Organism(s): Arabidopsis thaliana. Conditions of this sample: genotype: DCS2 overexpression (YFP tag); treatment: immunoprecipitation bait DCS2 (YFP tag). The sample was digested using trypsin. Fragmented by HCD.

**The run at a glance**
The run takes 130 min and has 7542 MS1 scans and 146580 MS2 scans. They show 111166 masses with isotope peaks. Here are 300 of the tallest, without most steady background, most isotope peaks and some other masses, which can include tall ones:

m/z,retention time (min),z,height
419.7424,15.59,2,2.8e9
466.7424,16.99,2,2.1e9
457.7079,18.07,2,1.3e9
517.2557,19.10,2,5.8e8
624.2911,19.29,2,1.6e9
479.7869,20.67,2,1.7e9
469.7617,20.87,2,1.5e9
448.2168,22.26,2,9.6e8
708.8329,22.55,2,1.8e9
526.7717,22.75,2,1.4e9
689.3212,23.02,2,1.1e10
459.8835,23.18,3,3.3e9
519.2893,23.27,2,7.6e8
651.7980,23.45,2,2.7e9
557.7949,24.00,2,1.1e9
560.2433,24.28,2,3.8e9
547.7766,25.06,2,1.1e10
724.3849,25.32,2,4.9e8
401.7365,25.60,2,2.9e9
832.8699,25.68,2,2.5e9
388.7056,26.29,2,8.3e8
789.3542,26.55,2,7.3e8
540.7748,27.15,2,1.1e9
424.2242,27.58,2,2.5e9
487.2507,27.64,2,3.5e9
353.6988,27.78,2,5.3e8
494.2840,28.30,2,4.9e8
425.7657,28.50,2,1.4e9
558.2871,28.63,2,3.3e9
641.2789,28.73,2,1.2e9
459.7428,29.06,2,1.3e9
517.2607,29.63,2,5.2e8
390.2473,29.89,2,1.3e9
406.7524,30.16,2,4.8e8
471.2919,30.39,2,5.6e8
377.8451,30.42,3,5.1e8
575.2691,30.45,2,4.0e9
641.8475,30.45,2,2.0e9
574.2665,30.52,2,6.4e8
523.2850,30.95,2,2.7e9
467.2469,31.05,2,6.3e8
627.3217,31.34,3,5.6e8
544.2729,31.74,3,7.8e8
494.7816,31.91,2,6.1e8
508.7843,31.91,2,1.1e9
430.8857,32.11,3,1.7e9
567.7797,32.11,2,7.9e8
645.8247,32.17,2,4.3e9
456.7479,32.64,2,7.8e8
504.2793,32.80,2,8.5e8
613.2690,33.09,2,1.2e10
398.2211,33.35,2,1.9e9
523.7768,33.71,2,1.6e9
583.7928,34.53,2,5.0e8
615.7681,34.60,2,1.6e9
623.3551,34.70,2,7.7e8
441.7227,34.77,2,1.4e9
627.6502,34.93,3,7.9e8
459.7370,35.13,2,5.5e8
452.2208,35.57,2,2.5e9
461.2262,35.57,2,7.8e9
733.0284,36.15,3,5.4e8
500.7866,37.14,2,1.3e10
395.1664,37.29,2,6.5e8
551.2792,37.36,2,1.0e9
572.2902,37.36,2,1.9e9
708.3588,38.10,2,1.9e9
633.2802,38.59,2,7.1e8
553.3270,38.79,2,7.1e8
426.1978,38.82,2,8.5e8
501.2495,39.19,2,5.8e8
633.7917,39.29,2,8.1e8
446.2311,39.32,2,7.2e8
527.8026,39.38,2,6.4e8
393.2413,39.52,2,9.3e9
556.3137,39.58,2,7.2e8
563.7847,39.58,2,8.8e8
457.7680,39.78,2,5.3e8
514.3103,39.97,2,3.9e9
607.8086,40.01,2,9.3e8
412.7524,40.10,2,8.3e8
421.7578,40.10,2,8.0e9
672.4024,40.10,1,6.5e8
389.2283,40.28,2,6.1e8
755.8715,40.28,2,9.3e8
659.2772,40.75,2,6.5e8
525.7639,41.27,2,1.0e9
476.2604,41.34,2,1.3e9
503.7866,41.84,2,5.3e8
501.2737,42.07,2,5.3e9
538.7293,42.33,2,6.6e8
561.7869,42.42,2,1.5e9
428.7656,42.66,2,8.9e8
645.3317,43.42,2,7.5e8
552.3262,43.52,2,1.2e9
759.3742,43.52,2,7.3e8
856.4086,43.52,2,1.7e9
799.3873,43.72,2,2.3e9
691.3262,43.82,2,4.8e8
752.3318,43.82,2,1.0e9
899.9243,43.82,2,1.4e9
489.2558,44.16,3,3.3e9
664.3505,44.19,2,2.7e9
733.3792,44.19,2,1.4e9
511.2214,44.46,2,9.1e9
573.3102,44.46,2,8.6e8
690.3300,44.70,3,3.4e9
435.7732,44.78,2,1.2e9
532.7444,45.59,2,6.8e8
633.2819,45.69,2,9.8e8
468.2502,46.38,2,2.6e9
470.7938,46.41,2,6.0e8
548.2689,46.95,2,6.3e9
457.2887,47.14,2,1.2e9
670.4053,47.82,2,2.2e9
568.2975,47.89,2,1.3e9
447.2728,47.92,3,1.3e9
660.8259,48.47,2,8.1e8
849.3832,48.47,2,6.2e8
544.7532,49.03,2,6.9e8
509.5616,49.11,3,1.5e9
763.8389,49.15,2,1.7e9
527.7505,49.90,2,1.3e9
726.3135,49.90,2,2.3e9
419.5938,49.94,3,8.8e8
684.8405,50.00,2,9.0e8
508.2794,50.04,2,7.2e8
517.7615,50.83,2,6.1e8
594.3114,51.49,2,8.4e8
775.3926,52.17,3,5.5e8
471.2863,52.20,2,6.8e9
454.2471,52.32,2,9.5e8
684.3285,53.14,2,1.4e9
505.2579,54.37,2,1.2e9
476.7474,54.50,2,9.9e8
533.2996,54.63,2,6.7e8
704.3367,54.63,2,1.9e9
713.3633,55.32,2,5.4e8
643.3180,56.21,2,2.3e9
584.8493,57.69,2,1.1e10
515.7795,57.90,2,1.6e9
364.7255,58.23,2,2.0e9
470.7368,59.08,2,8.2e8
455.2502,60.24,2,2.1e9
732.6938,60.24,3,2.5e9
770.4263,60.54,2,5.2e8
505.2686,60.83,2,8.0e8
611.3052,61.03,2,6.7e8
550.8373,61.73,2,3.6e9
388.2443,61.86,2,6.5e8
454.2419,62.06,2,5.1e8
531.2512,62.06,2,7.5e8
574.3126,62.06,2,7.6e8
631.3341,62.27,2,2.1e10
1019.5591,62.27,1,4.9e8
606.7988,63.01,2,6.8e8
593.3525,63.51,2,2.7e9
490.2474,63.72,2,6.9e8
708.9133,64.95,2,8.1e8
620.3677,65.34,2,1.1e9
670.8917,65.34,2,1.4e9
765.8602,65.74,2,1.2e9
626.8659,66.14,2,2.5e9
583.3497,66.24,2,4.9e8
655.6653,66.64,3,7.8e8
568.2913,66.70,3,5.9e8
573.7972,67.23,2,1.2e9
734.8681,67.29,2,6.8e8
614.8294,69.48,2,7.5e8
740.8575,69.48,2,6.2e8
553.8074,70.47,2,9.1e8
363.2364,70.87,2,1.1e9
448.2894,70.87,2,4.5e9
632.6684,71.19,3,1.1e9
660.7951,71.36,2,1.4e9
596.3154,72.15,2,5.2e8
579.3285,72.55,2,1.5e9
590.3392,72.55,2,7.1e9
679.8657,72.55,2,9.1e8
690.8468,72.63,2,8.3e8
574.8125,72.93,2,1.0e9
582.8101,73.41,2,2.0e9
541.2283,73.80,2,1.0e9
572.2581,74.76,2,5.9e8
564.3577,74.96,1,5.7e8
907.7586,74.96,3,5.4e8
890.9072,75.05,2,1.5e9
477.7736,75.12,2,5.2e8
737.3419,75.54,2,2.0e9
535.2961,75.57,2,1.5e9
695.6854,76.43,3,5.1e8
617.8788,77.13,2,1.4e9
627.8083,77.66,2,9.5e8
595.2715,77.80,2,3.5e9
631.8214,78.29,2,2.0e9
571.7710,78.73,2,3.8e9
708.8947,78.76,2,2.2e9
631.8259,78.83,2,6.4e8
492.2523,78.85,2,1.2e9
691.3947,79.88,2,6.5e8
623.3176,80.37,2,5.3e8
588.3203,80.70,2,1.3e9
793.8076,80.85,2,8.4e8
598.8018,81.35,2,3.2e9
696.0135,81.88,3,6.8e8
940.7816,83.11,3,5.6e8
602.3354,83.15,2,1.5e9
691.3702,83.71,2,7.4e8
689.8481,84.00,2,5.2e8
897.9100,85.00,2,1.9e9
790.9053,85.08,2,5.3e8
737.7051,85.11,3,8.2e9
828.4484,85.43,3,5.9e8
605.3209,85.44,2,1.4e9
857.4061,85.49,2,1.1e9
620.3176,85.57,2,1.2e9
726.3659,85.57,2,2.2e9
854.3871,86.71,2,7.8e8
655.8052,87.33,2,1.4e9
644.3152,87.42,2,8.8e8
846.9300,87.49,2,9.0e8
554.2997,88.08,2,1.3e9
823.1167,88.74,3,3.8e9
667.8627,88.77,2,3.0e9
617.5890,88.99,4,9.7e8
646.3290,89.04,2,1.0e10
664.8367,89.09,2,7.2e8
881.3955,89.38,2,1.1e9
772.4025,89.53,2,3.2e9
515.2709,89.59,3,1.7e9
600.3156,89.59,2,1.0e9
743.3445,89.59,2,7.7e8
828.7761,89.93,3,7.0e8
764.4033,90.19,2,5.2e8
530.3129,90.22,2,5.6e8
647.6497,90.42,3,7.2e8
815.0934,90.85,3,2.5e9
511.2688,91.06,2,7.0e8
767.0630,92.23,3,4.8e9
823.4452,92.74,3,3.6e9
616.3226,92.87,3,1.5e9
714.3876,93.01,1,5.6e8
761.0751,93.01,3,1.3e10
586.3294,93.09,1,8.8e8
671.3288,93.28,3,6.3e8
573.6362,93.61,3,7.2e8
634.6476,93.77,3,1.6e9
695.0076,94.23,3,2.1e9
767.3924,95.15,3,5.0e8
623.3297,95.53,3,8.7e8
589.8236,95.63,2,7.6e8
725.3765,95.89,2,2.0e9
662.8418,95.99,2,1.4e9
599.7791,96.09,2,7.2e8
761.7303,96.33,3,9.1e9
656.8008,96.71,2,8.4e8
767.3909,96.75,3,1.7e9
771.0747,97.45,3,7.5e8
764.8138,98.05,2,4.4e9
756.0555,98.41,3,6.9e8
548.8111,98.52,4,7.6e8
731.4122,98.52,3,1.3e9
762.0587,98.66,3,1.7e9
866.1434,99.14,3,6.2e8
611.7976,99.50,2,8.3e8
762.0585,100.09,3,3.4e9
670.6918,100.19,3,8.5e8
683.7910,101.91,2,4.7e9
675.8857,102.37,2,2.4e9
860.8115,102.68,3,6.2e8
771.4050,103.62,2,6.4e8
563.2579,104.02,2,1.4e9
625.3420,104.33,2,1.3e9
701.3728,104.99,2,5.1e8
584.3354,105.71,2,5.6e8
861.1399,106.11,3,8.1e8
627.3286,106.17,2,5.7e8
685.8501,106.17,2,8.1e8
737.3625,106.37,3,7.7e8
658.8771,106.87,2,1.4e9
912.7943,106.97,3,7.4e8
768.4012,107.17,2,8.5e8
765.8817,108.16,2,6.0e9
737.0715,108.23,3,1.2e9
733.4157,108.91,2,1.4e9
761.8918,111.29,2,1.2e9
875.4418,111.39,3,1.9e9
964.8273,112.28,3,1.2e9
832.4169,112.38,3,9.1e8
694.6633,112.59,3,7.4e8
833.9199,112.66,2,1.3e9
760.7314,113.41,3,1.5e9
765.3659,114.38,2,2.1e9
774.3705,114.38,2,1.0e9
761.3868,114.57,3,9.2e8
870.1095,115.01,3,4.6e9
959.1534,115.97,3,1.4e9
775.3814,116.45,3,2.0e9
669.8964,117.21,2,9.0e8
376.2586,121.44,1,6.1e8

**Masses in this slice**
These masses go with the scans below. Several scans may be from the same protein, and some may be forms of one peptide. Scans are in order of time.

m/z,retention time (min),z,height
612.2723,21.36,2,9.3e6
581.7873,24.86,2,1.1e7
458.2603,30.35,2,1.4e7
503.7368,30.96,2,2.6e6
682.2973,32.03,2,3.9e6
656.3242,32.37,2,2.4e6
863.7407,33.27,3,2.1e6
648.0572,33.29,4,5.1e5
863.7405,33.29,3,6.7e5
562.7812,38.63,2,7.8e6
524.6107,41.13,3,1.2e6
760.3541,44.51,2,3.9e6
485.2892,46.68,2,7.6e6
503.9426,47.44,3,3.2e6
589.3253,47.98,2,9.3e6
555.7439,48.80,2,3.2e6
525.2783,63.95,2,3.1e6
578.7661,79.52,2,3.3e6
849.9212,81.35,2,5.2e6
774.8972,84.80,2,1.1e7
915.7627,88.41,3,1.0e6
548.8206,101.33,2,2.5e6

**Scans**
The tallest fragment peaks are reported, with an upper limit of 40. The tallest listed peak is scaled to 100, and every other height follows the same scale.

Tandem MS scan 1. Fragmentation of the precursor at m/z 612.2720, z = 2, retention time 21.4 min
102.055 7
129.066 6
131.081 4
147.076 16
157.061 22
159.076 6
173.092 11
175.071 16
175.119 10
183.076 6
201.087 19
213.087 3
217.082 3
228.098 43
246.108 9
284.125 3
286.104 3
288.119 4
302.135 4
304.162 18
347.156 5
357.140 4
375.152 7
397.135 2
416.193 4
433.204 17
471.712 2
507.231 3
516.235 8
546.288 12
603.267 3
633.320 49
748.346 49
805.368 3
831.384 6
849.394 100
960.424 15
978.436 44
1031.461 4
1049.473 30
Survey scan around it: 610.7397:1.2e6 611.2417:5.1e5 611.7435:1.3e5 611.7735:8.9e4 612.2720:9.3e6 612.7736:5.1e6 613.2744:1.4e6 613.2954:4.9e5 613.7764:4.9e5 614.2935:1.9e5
Assignment: SSAETDSIEER
Reliability: 0.99
Source protein: Alpha-amylase 3, chloroplastic (AMY3, Q94A41)
Explained peaks:
mz,ion
175.119,y(1) +R
304.162,y(2) +E
433.204,y(3) +E
546.288,y(4) +I
633.320,y(5) +S
748.346,y(6) +D
849.394,y(7) +T
978.436,y(8) +E
1049.473,y(9) +A
175.071,b(2) +SS
246.108,b(3) +A
375.152,b(4) +E
831.384,y(7)-H2O
416.193,y(7)-H2O++
960.424,y(8)-H2O
1031.461,y(9)-H2O
516.235,y(9)-H2O++
157.061,b(2)-H2O
228.098,b(3)-H2O
357.140,b(4)-H2O
147.076,a(2)
347.156,a(4)
603.267,prec-H2O++
131.081,SA-CO internal
159.076,SA internal
173.092,AE-CO internal
183.076,AE-H2O internal
201.087,AE internal
217.082,TD internal
284.125,AET-H2O internal
288.119,SAE internal
302.135,AET internal
102.055,imm. E

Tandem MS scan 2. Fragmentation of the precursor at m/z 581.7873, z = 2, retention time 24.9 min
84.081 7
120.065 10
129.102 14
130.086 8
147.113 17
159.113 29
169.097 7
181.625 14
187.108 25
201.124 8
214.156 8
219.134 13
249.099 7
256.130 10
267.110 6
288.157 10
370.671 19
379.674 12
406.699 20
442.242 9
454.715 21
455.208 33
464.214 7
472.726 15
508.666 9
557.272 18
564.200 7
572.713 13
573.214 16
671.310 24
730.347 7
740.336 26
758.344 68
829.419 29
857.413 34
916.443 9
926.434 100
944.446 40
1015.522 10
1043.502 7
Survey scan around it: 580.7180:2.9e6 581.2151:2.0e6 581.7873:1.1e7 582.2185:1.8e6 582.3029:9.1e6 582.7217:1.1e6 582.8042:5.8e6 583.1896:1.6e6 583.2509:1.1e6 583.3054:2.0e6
Assignment: RVADDNSVSVT
Reliability: 0.99
Source protein: Alpha-amylase 3, chloroplastic (AMY3, Q94A41)
Explained peaks:
mz,ion
120.065,y(1) +T
219.134,y(2) +V
442.242,b(4)
557.272,b(5) +D
671.310,b(6) +N
758.344,b(7) +S
379.674,b(7)++
857.413,b(8) +V
944.446,b(9) +S
472.726,b(9)++
1043.502,b(10) +V
201.124,y(2)-H2O
288.157,y(3)-H2O
740.336,b(7)-H2O
370.671,b(7)-H2O++
926.434,b(9)-H2O
464.214,b(9)-NH3++
730.347,a(7)
829.419,a(8)
916.443,a(9)
1015.522,a(10)
159.113,SV-CO internal
169.097,SV-H2O internal
187.108,SV internal

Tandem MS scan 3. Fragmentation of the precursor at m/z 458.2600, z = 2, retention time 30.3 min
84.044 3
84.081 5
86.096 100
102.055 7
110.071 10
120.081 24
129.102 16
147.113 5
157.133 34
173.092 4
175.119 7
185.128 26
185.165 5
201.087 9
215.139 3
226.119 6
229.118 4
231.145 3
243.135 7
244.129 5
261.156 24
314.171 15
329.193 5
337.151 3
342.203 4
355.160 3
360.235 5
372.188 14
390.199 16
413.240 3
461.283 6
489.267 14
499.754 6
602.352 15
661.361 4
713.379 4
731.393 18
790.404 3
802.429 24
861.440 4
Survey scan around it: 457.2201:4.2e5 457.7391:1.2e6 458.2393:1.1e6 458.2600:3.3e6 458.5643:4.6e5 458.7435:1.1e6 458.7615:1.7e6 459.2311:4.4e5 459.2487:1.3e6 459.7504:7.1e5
Assignment: IAELVENK
Reliability: 0.99
Source protein: DNA gyrase subunit A, chloroplastic/mitochondrial (GYRA, Q9CAF6)
Explained peaks:
mz,ion
147.113,y(1) +K
261.156,y(2) +N
390.199,y(3) +E
489.267,y(4) +V
602.352,y(5) +L
731.393,y(6) +E
802.429,y(7) +A
185.128,b(2) +IA
314.171,b(3) +E
129.102,y(1)-H2O
244.129,y(2)-NH3
372.188,y(3)-H2O
713.379,y(6)-H2O
157.133,a(2)
173.092,AE-CO internal
201.087,AE internal
215.139,EL-CO internal
229.118,VE internal
243.135,EL internal
342.203,ELV internal
413.240,AELV internal
84.044,imm. E-H2O
84.081,imm. K-NH3
86.096,imm. L/I
102.055,imm. E
Probable co-eluting peptide: FDLHAEAETGKR, 3+, precursor 458.56. Ions: y(1) 175.119, y(3) 360.235, y(4) 461.283, y(6) 661.361, y(7) 790.404, y(8) 861.440

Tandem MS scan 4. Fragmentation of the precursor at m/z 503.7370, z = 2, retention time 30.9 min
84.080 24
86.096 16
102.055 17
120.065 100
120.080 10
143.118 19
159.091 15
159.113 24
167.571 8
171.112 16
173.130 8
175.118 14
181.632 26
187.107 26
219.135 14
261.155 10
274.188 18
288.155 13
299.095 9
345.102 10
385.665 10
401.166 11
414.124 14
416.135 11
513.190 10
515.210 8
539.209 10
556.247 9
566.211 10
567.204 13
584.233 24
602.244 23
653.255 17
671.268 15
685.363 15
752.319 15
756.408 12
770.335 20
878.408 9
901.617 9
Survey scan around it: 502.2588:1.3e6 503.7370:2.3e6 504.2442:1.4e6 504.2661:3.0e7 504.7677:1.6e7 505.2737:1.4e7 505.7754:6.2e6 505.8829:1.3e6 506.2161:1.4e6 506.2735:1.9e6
Relative to scan 2, the neutral mass is about 156.10 Da lighter. The peaks in common include that scan's y(1) and y(2). Shifted by that mass: scan 2's b(5) to 401.166 (b(4) here), b(6) to 515.210 (b(5) here), b(7) to 602.244 (b(6) here).
Assignment: VADDNSVSVT
Reliability: 0.99
Source protein: Alpha-amylase 3, chloroplastic (AMY3, Q94A41)
Explained peaks:
mz,ion
120.065,y(1) +T
219.135,y(2) +V
171.112,b(2) +VA
401.166,b(4) +DD
515.210,b(5) +N
602.244,b(6) +S
102.055,y(1)-H2O
288.155,y(3)-H2O
584.233,b(6)-H2O
770.335,b(8)-H2O
143.118,a(2)
159.113,SV-CO internal
187.107,SV internal
345.102,DDN internal

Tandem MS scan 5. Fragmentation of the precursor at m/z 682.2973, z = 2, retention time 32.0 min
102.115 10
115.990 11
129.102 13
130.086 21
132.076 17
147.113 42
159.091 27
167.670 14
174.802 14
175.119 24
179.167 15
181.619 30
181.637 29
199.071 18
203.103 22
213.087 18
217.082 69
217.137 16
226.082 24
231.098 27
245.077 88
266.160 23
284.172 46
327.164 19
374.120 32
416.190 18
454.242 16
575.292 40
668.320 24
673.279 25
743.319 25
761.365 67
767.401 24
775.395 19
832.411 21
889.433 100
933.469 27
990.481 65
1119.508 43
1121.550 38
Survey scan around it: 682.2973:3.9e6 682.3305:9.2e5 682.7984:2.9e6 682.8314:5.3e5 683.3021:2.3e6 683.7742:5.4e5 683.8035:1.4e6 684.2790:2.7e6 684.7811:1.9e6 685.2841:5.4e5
Assignment: DEETGAWYQHK
Reliability: 0.99
Source protein: Alpha-amylase 3, chloroplastic (AMY3, Q94A41)
Explained peaks:
mz,ion
147.113,y(1) +K
284.172,y(2) +H
575.292,y(4) +YQ
832.411,y(6) +AW
889.433,y(7) +G
990.481,y(8) +T
245.077,b(2) +DE
374.120,b(3) +E
129.102,y(1)-H2O
130.086,y(1)-NH3
266.160,y(2)-H2O
217.082,a(2)
203.103,ET-CO internal
213.087,ET-H2O internal
231.098,ET internal
416.190,TGAW internal
159.091,imm. W

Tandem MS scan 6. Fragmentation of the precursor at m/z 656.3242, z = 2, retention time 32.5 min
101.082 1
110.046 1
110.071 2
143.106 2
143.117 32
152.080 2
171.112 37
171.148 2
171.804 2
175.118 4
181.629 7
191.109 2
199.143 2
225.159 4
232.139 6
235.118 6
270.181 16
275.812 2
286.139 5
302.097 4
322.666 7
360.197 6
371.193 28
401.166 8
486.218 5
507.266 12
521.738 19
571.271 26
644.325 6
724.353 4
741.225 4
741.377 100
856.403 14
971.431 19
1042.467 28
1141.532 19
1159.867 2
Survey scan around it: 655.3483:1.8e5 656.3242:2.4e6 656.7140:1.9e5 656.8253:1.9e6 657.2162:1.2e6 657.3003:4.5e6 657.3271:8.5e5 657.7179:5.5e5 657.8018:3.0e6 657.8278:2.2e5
Assignment: AVVADDPHFQGR
Reliability: 0.99
Source protein: Alpha-amylase 3, chloroplastic (AMY3, Q94A41)
Explained peaks:
mz,ion
175.118,y(1) +R
232.139,y(2) +G
360.197,y(3) +Q
507.266,y(4) +F
644.325,y(5) +H
741.377,y(6) +P
371.193,y(6)++
856.403,y(7) +D
971.431,y(8) +D
486.218,y(8)++
1042.467,y(9) +A
521.738,y(9)++
1141.532,y(10) +V
171.112,b(2) +AV
270.181,b(3) +V
571.271,b(6) +ADD
724.353,y(6)-NH3
143.117,a(2)
171.148,VV-CO internal
199.143,VV internal
235.118,PH internal
286.139,VAD internal
302.097,ADD internal
401.166,VADD internal
110.071,imm. H

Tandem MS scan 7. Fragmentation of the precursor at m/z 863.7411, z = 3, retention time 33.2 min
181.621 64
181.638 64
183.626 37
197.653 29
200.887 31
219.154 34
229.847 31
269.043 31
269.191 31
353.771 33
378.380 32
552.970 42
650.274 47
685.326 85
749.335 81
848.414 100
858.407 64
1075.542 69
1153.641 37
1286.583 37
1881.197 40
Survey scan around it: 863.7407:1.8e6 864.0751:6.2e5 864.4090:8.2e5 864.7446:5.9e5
Assignment: RGDEQVKEESGANNGGLVVSGDESR
Reliability: 0.90
Source protein: DNA gyrase subunit A, chloroplastic/mitochondrial (GYRA, Q9CAF6)
Explained peaks:
mz,ion
650.274,y(6)
749.335,y(7) +V
848.414,y(8) +V
1075.542,y(11) +GGL
685.326,b(6)
1286.583,b(12)

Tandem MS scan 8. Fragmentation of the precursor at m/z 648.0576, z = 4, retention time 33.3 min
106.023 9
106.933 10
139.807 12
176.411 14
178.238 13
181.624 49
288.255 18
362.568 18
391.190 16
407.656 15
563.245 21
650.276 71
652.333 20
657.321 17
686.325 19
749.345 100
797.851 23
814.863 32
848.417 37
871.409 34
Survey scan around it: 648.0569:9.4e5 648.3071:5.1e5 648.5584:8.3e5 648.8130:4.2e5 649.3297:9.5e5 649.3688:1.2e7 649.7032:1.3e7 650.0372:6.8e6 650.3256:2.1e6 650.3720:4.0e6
Same neutral mass as scan 7, in a different charge state and at about the same time. The peaks in common include scan 7's y(6), y(7) and y(8).
Assignment: RGDEQVKEESGANNGGLVVSGDESR
Reliability: 0.90
Source protein: DNA gyrase subunit A, chloroplastic/mitochondrial (GYRA, Q9CAF6)
Explained peaks:
mz,ion
391.190,y(3) +ESR
563.245,y(5) +GD
650.276,y(6) +S
749.345,y(7) +V
848.417,y(8) +V
814.863,b(16)++
871.409,b(17)++ +L

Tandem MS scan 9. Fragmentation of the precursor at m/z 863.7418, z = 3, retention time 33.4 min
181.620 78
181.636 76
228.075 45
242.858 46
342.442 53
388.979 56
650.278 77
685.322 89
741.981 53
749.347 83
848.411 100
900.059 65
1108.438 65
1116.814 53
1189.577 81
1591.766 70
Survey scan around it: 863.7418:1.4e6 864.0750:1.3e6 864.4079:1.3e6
Same precursor as scan 7 and at about the same time. The peaks in common include that scan's b(6), y(6), y(7) and y(8).
Assignment: RGDEQVKEESGANNGGLVVSGDESR
Reliability: 0.60
Source protein: DNA gyrase subunit A, chloroplastic/mitochondrial (GYRA, Q9CAF6), if the peptide is right
Explained peaks:
mz,ion
650.278,y(6)
749.347,y(7) +V
848.411,y(8) +V
1189.577,y(12)
685.322,b(6)

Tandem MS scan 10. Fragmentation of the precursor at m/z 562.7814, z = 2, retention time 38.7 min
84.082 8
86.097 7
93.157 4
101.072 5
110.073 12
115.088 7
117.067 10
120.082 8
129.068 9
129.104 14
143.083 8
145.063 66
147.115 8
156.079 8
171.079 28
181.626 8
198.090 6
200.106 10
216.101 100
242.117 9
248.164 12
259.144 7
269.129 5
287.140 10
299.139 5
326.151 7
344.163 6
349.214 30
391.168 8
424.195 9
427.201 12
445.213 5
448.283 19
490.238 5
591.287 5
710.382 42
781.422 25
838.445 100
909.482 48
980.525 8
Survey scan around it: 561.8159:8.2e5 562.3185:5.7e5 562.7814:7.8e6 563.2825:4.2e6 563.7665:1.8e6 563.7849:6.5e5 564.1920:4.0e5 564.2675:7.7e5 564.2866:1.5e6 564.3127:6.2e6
Assignment: SGAAGAFDVTTK
Reliability: 0.99
Source protein: Alpha-amylase 3, chloroplastic (AMY3, Q94A41)
Explained peaks:
mz,ion
147.115,y(1) +K
248.164,y(2) +T
349.214,y(3) +T
448.283,y(4) +V
710.382,y(6) +FD
781.422,y(7) +A
838.445,y(8) +G
909.482,y(9) +A
980.525,y(10) +A
145.063,b(2) +SG
216.101,b(3) +A
287.140,b(4) +A
344.163,b(5) +G
129.104,y(1)-H2O
198.090,b(3)-H2O
269.129,b(4)-H2O
326.151,b(5)-H2O
117.067,a(2)
259.144,a(4)
101.072,GA-CO internal
115.088,AA-CO internal
129.068,GA internal
143.083,AA internal
200.106,GAA internal
391.168,GAFD internal
84.082,imm. K-NH3
120.082,imm. F

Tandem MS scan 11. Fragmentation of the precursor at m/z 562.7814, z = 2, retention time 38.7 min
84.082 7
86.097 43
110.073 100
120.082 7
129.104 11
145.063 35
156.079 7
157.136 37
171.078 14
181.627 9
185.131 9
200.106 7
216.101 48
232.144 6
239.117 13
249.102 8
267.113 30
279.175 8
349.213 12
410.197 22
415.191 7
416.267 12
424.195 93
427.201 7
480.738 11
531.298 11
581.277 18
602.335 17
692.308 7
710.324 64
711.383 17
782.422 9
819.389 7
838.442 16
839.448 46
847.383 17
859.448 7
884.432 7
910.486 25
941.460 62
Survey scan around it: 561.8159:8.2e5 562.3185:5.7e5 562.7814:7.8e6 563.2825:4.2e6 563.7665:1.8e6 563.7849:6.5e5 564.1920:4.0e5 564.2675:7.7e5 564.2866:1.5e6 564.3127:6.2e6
The same precursor as scan 10 and at about the same time. Shared peaks include scan 10's b(2), b(3), y(3) and y(8).
Assignment: SGAAGAFDVTTK
Reliability: 0.75
Source protein: Alpha-amylase 3, chloroplastic (AMY3, Q94A41), if the peptide is right
Explained peaks:
mz,ion
349.213,y(3) +TTK
838.442,y(8)
145.063,b(2) +SG
216.101,b(3) +A
129.104,y(1)-H2O
84.082,imm. K-NH3
120.082,imm. F

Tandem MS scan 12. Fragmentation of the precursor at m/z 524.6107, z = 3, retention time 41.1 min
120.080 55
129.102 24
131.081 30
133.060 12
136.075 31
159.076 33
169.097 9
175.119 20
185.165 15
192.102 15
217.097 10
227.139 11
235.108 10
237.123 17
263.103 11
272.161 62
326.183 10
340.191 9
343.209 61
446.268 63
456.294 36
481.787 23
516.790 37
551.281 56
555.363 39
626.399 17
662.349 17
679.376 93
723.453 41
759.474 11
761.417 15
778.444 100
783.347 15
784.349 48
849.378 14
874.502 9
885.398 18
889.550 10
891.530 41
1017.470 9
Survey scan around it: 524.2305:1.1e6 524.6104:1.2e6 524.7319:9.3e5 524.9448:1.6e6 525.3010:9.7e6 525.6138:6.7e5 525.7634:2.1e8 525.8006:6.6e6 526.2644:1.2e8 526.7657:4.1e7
Assignment: FDNSQKEPAVLPAR
Reliability: 0.99
Source protein: DNA gyrase subunit A, chloroplastic/mitochondrial (GYRA, Q9CAF6)
Explained peaks:
mz,ion
175.119,y(1) +R
343.209,y(3) +PA
456.294,y(4) +L
555.363,y(5) +V
626.399,y(6) +A
723.453,y(7) +P
263.103,b(2) +FD
849.378,b(7)
1017.470,b(9) +PA
326.183,y(3)-NH3
235.108,a(2)
120.080,imm. F

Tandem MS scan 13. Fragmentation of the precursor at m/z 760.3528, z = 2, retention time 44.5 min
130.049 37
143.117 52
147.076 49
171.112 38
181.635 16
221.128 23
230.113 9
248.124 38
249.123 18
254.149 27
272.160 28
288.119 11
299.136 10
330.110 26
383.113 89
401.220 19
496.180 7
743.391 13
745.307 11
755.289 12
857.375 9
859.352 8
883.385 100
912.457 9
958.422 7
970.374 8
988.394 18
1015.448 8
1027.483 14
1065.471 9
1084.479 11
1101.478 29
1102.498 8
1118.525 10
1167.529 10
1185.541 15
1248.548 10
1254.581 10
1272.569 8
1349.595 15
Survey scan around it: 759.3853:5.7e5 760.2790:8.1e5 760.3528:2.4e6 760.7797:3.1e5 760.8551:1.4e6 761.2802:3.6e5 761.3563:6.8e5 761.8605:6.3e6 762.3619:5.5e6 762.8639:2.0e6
Assignment: AVTFIENHDTGSTQ
Reliability: 0.99
Source protein: Alpha-amylase 3, chloroplastic (AMY3, Q94A41)
Explained peaks:
mz,ion
147.076,y(1) +Q
248.124,y(2) +T
745.307,y(7)
859.352,y(8) +N
988.394,y(9) +E
1101.478,y(10) +I
1248.548,y(11) +F
1349.595,y(12) +T
171.112,b(2) +AV
272.160,b(3) +T
912.457,b(8)
1027.483,b(9) +D
1185.541,b(11) +TG
130.049,y(1)-NH3
230.113,y(2)-H2O
254.149,b(3)-H2O
401.220,b(4)-H2O
1167.529,b(11)-H2O
1254.581,b(12)-H2O
143.117,a(2)
221.128,TF-CO internal
249.123,TF internal
496.180,ENHD internal

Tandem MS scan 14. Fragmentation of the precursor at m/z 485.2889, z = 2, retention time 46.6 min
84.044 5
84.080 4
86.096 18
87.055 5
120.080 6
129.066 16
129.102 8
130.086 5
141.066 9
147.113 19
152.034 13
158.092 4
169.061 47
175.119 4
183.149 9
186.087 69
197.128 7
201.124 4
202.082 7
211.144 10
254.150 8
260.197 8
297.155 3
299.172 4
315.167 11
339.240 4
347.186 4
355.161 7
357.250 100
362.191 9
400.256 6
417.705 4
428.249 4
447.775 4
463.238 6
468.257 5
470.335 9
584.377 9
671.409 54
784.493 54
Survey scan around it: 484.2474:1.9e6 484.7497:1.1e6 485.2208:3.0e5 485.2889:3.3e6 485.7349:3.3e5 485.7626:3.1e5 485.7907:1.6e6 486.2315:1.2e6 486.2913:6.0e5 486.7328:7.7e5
Assignment: GQLSNIPLK
Reliability: 0.99
Source protein: Alpha-amylase 3, chloroplastic (AMY3, Q94A41)
Explained peaks:
mz,ion
147.113,y(1) +K
260.197,y(2) +L
357.250,y(3) +P
470.335,y(4) +I
584.377,y(5) +N
671.409,y(6) +S
784.493,y(7) +L
186.087,b(2) +GQ
299.172,b(3) +L
129.102,y(1)-H2O
130.086,y(1)-NH3
339.240,y(3)-H2O
447.775,y(8)-H2O++
169.061,b(2)-NH3
158.092,a(2)
183.149,IP-CO internal
201.124,LS internal
202.082,SN internal
211.144,IP internal
297.155,LSN-H2O internal
315.167,LSN internal
428.249,LSNI internal
84.044,imm. Q-NH3
84.080,imm. K-NH3
86.096,imm. L/I
87.055,imm. N

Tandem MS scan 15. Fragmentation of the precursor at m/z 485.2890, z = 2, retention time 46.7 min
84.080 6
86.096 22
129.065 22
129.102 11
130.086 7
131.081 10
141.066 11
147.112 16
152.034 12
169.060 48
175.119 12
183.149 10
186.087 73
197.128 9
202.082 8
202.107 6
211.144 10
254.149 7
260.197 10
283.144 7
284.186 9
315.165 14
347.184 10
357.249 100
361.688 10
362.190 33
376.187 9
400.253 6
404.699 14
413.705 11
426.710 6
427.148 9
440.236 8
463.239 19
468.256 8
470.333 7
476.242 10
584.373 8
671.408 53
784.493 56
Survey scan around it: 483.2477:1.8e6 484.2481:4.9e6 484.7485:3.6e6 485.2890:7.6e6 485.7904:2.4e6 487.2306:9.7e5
Same precursor as scan 14 and at about the same time. Shared peaks include that scan's b(2), y(1), y(2), y(3), y(4), y(5), y(6) and y(7).
Assignment: GQLSNIPLK
Reliability: 0.99
Source protein: Alpha-amylase 3, chloroplastic (AMY3, Q94A41)
Explained peaks:
mz,ion
147.112,y(1) +K
260.197,y(2) +L
357.249,y(3) +P
470.333,y(4) +I
584.373,y(5) +N
671.408,y(6) +S
784.493,y(7) +L
186.087,b(2) +GQ
129.102,y(1)-H2O
130.086,y(1)-NH3
169.060,b(2)-NH3
183.149,IP-CO internal
202.082,SN internal
211.144,IP internal
315.165,LSN internal
84.080,imm. K-NH3
86.096,imm. L/I

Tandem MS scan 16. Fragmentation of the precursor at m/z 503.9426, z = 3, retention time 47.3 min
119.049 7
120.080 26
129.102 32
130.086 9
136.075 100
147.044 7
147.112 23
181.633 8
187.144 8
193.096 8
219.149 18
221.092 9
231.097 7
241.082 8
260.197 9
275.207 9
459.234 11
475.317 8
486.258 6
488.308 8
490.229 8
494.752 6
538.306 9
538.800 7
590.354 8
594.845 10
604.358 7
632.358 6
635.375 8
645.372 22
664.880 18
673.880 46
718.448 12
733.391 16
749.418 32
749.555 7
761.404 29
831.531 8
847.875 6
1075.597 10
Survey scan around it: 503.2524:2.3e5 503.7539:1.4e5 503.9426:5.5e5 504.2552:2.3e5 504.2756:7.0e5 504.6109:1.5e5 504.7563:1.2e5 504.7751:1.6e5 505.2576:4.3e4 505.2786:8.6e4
Assignment: YGTIDELKDTVKK
Reliability: 0.99
Source protein: Alpha-amylase 3, chloroplastic (AMY3, Q94A41)
Explained peaks:
mz,ion
147.112,y(1) +K
275.207,y(2) +K
475.317,y(4) +TV
590.354,y(5) +D
718.448,y(6) +K
831.531,y(7) +L
1075.597,y(9) +DE
538.306,y(9)++
594.845,y(10)++ +I
645.372,y(11)++ +T
673.880,y(12)++ +G
221.092,b(2) +YG
129.102,y(1)-H2O
130.086,y(1)-NH3
664.880,y(12)-H2O++
193.096,a(2)
486.258,DELK internal
136.075,imm. Y

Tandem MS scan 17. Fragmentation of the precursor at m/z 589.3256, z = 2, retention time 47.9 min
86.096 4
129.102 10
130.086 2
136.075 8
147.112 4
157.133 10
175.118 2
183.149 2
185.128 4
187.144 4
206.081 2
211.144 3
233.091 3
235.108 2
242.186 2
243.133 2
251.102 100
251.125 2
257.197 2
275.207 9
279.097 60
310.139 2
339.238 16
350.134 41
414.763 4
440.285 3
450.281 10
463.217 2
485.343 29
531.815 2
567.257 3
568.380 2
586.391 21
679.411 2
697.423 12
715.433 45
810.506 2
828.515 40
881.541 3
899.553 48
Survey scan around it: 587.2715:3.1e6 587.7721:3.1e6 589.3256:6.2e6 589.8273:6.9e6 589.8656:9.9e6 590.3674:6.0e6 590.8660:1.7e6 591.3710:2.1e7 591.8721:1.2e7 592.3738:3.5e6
Assignment: DYAIETPLKK
Reliability: 0.99
Source protein: Alpha-amylase 3, chloroplastic (AMY3, Q94A41)
Explained peaks:
mz,ion
147.112,y(1) +K
275.207,y(2) +K
485.343,y(4) +PL
586.391,y(5) +T
715.433,y(6) +E
828.515,y(7) +I
414.763,y(7)++
899.553,y(8) +A
450.281,y(8)++
531.815,y(9)++ +Y
279.097,b(2) +DY
350.134,b(3) +A
463.217,b(4) +I
129.102,y(1)-H2O
130.086,y(1)-NH3
257.197,y(2)-H2O
568.380,y(5)-H2O
697.423,y(6)-H2O
810.506,y(7)-H2O
881.541,y(8)-H2O
251.102,a(2)
157.133,AI-CO internal
183.149,PL-CO internal
185.128,AI internal
211.144,PL internal
235.108,YA internal
242.186,LK internal
243.133,IE internal
339.238,PLK internal
440.285,TPLK internal
86.096,imm. L/I
136.075,imm. Y

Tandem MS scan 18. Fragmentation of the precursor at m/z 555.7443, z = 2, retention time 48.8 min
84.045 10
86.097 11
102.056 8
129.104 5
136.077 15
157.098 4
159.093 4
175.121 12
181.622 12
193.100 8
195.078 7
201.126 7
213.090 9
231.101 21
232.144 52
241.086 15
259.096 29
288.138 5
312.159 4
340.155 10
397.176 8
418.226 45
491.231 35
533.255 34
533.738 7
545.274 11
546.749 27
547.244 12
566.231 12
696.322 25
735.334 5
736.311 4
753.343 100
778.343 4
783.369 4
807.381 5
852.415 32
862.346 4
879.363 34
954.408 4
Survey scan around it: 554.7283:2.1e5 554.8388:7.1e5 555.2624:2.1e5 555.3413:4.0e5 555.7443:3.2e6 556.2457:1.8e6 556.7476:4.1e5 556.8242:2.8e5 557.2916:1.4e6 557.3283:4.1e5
Assignment: EEVGYDGWR
Reliability: 0.99
Source protein: Alpha-amylase 3, chloroplastic (AMY3, Q94A41)
Explained peaks:
mz,ion
175.121,y(1) +R
418.226,y(3) +GW
533.255,y(4) +D
696.322,y(5) +Y
753.343,y(6) +G
852.415,y(7) +V
491.231,y(8)++ +E
259.096,b(2) +EE
735.334,y(6)-H2O
736.311,y(6)-NH3
241.086,b(2)-H2O
340.155,b(3)-H2O
397.176,b(4)-H2O
102.056,a(1)
231.101,a(2)
546.749,prec-H2O++
547.244,prec-NH3++
129.104,VG-CO internal
157.098,VG internal
84.045,imm. E-H2O
136.077,imm. Y
159.093,imm. W

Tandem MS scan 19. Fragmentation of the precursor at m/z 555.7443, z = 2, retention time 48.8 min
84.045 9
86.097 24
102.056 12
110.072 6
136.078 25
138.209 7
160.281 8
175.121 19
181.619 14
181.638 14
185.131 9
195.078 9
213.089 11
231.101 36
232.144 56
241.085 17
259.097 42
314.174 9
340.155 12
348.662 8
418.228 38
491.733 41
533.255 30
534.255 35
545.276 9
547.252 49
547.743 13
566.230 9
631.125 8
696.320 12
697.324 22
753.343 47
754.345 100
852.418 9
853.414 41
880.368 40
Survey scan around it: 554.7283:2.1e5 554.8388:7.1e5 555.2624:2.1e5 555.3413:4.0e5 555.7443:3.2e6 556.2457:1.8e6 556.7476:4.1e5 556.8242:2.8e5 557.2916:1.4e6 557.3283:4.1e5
The same precursor as scan 18 and at about the same time. Recurring here: scan 18's b(2), y(1), y(3), y(4), y(5), y(6) and y(7).
Assignment: EEVGYDGWR
Reliability: 0.99
Source protein: Alpha-amylase 3, chloroplastic (AMY3, Q94A41)
Explained peaks:
mz,ion
175.121,y(1) +R
418.228,y(3) +GW
533.255,y(4) +D
696.320,y(5) +Y
348.662,y(5)++
753.343,y(6) +G
852.418,y(7) +V
259.097,b(2) +EE
241.085,b(2)-H2O
340.155,b(3)-H2O
102.056,a(1)
231.101,a(2)
84.045,imm. E-H2O
136.078,imm. Y

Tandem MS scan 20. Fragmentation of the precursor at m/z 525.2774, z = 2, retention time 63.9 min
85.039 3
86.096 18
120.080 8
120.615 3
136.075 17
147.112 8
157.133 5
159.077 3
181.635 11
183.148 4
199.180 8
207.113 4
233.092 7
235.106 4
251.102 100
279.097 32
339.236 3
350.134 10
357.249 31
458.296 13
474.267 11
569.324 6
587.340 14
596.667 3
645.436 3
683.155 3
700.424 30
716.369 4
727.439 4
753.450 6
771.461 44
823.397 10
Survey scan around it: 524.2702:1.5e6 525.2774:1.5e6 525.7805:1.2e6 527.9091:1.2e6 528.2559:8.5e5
Against scan 17, the neutral mass is about 128.10 Da lighter. Recurring here: that scan's b(2), b(3) and y(1). Shifted by that mass: that scan's y(4) to 357.249 (y(3) here), y(5) to 458.296 (y(4) here), y(6) to 587.340 (y(5) here), y(7) to 700.424 (y(6) here), y(8) to 771.461 (y(7) here).
Assignment: DYAIETPLK
Reliability: 0.99
Source protein: Alpha-amylase 3, chloroplastic (AMY3, Q94A41)
Explained peaks:
mz,ion
147.112,y(1) +K
357.249,y(3) +PL
458.296,y(4) +T
587.340,y(5) +E
700.424,y(6) +I
771.461,y(7) +A
279.097,b(2) +DY
350.134,b(3) +A
339.236,y(3)-H2O
569.324,y(5)-H2O
753.450,y(7)-H2O
251.102,a(2)
207.113,YA-CO internal
235.106,YA internal
86.096,imm. L/I
136.075,imm. Y

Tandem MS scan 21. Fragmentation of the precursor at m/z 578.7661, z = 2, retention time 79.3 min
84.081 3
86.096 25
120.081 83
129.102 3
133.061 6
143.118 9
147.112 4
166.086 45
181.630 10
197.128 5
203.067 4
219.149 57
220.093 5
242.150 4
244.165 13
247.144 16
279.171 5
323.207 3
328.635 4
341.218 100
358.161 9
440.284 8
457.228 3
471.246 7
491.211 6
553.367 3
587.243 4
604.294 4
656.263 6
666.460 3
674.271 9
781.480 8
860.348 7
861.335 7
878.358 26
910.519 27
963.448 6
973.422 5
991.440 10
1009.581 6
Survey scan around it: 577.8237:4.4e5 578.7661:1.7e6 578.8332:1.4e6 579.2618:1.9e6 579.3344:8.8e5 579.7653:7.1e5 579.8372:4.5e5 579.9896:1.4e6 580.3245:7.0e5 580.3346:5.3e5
Assignment: KDDGNGSFGLF
Reliability: 0.85
Source protein: Alpha-amylase 3, chloroplastic (AMY3, Q94A41)
Explained peaks:
mz,ion
166.086,y(1) +F
279.171,y(2) +L
587.243,b(6)
674.271,b(7) +S
878.358,b(9) +FG
991.440,b(10) +L
656.263,b(7)-H2O
328.635,b(7)-H2O++
860.348,b(9)-H2O
861.335,b(9)-NH3
973.422,b(10)-H2O
963.448,a(10)
84.081,imm. K-NH3
86.096,imm. L/I
120.081,imm. F

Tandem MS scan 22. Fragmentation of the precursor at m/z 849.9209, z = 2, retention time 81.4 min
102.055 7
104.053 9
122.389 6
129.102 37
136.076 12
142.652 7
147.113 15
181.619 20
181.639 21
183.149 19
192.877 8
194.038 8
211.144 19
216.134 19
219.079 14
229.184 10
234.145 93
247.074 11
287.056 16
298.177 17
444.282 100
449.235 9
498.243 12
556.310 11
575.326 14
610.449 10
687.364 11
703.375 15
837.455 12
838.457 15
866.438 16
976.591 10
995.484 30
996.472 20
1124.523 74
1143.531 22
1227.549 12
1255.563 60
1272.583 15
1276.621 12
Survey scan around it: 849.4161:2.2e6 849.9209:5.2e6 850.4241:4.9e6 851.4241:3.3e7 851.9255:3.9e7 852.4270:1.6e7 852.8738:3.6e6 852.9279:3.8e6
Assignment: KGLQEFYEEMPISK
Reliability: 0.99
Source protein: Alpha-amylase 3, chloroplastic (AMY3, Q94A41)
Explained peaks:
mz,ion
147.113,y(1) +K
234.145,y(2) +S
444.282,y(4) +PI
575.326,y(5) +M
996.472,y(8) +YEE
1143.531,y(9) +F
1272.583,y(10) +E
556.310,b(5)
703.375,b(6) +F
866.438,b(7) +Y
995.484,b(8) +E
498.243,b(8)++
1124.523,b(9) +E
1255.563,b(10) +M
129.102,y(1)-H2O
216.134,y(2)-H2O
183.149,PI-CO internal
211.144,PI internal
298.177,PIS internal
102.055,imm. E
104.053,imm. M
136.076,imm. Y

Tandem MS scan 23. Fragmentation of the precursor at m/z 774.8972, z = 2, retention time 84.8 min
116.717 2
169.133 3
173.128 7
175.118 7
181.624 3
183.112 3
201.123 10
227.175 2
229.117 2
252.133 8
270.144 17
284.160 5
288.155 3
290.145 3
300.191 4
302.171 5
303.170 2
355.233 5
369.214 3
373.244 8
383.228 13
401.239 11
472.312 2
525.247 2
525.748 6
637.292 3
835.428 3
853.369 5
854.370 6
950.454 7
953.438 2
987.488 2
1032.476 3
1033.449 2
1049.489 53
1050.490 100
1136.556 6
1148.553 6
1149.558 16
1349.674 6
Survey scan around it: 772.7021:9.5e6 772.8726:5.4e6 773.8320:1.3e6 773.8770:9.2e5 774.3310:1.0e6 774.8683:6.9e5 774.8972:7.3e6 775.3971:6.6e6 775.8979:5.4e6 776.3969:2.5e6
Assignment: VTSIVPVSEFAEDR
Reliability: 0.99
Source protein: DNA gyrase subunit A, chloroplastic/mitochondrial (GYRA, Q9CAF6)
Explained peaks:
mz,ion
175.118,y(1) +R
290.145,y(2) +D
637.292,y(5) +FAE
853.369,y(7) +SE
1049.489,y(9) +PV
525.247,y(9)++
1148.553,y(10) +V
201.123,b(2) +VT
288.155,b(3) +S
401.239,b(4) +I
183.112,b(2)-H2O
270.144,b(3)-H2O
383.228,b(4)-H2O
173.128,a(2)
373.244,a(4)
284.160,PVS internal
300.191,SIV internal
302.171,TSI internal
854.370,y(7) 13C

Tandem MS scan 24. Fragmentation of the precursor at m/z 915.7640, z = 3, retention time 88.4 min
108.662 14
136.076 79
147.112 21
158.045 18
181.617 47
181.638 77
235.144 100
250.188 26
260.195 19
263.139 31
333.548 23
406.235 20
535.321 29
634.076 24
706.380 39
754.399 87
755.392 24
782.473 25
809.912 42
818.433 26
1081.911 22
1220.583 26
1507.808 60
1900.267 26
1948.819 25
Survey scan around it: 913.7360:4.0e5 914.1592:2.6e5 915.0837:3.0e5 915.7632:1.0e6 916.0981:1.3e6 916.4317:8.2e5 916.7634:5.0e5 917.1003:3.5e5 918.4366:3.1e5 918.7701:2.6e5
Assignment: YVGDTGSEWDQPPEDMRPPGSIAIK
Reliability: 0.90
Source protein: Alpha-amylase 3, chloroplastic (AMY3, Q94A41)
Explained peaks:
mz,ion
147.112,y(1) +K
260.195,y(2) +I
782.473,y(8)
535.321,y(10)++ +MR
1507.808,y(14)
754.399,y(14)++
818.433,y(15)++ +Q
263.139,b(2) +YV
809.912,y(15)-NH3++
235.144,a(2)
136.076,imm. Y

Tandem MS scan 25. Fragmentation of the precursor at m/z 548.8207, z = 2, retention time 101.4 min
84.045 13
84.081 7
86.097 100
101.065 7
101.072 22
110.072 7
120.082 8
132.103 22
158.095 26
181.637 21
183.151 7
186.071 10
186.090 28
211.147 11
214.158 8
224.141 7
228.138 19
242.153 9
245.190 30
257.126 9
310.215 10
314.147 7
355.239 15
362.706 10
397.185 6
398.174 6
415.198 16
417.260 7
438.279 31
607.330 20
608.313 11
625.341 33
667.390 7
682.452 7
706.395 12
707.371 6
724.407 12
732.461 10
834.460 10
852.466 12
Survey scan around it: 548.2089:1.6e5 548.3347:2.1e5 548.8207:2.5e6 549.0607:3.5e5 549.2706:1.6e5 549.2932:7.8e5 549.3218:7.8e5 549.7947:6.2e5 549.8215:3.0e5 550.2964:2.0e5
Assignment: NAAGTPLVQIL
Reliability: 0.99
Source protein: DNA gyrase subunit A, chloroplastic/mitochondrial (GYRA, Q9CAF6)
Explained peaks:
mz,ion
132.103,y(1) +L
245.190,y(2) +I
682.452,y(6)
186.090,b(2) +NA
257.126,b(3) +A
314.147,b(4) +G
415.198,b(5) +T
625.341,b(7) +PL
724.407,b(8) +V
852.466,b(9) +Q
355.239,y(3)-H2O
397.185,b(5)-H2O
398.174,b(5)-NH3
607.330,b(7)-H2O
608.313,b(7)-NH3
706.395,b(8)-H2O
707.371,b(8)-NH3
834.460,b(9)-H2O
158.095,a(2)
183.151,PL-CO internal
211.147,PL internal
214.158,QI-CO internal
228.138,VQ internal
242.153,QI internal
310.215,PLV internal
438.279,PLVQ internal
84.045,imm. Q-NH3
86.097,imm. L/I
101.072,imm. Q

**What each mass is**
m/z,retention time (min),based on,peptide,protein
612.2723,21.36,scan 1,SSAETDSIEER,AMY3
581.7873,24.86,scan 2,RVADDNSVSVT,AMY3
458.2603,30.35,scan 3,IAELVENK,GYRA
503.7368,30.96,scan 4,VADDNSVSVT,AMY3
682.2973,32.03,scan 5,DEETGAWYQHK,AMY3
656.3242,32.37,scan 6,AVVADDPHFQGR,AMY3
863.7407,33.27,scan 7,RGDEQVKEESGANNGGLVVSGDESR,GYRA
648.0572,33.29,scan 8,RGDEQVKEESGANNGGLVVSGDESR,GYRA
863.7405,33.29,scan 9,RGDEQVKEESGANNGGLVVSGDESR (uncertain),"GYRA, if the peptide is right"
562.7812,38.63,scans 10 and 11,SGAAGAFDVTTK,AMY3
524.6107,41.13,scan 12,FDNSQKEPAVLPAR,GYRA
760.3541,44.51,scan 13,AVTFIENHDTGSTQ,AMY3
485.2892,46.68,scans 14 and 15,GQLSNIPLK,AMY3
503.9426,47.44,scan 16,YGTIDELKDTVKK,AMY3
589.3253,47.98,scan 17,DYAIETPLKK,AMY3
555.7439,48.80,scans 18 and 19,EEVGYDGWR,AMY3
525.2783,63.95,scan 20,DYAIETPLK,AMY3
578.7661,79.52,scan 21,KDDGNGSFGLF,AMY3
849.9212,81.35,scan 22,KGLQEFYEEMPISK,AMY3
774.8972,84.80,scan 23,VTSIVPVSEFAEDR,GYRA
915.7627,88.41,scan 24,YVGDTGSEWDQPPEDMRPPGSIAIK,AMY3
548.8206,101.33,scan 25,NAAGTPLVQIL,GYRA

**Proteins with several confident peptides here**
- Scans 1, 2, 4, 5, 6, 10, 13, 14, 15, 16, 17, 18, 19, 20, 21, 22 and 24: 15 peptides of Alpha-amylase 3, chloroplastic (AMY3, Q94A41). These scans cover residues 132-166, 195-205, 234-242, 246-281, 343-353, 557-569, 610-621, 656-664, 722-733 and 766-779 of its 887 residues. Scan 11 may belong here too.
- Scans 3, 7, 8, 12, 23 and 25: 5 peptides of DNA gyrase subunit A, chloroplastic/mitochondrial (GYRA, Q9CAF6). These scans cover residues 76-100, 243-256, 372-379, 675-685 and 693-706 of its 950 residues. Scan 9 may belong here too.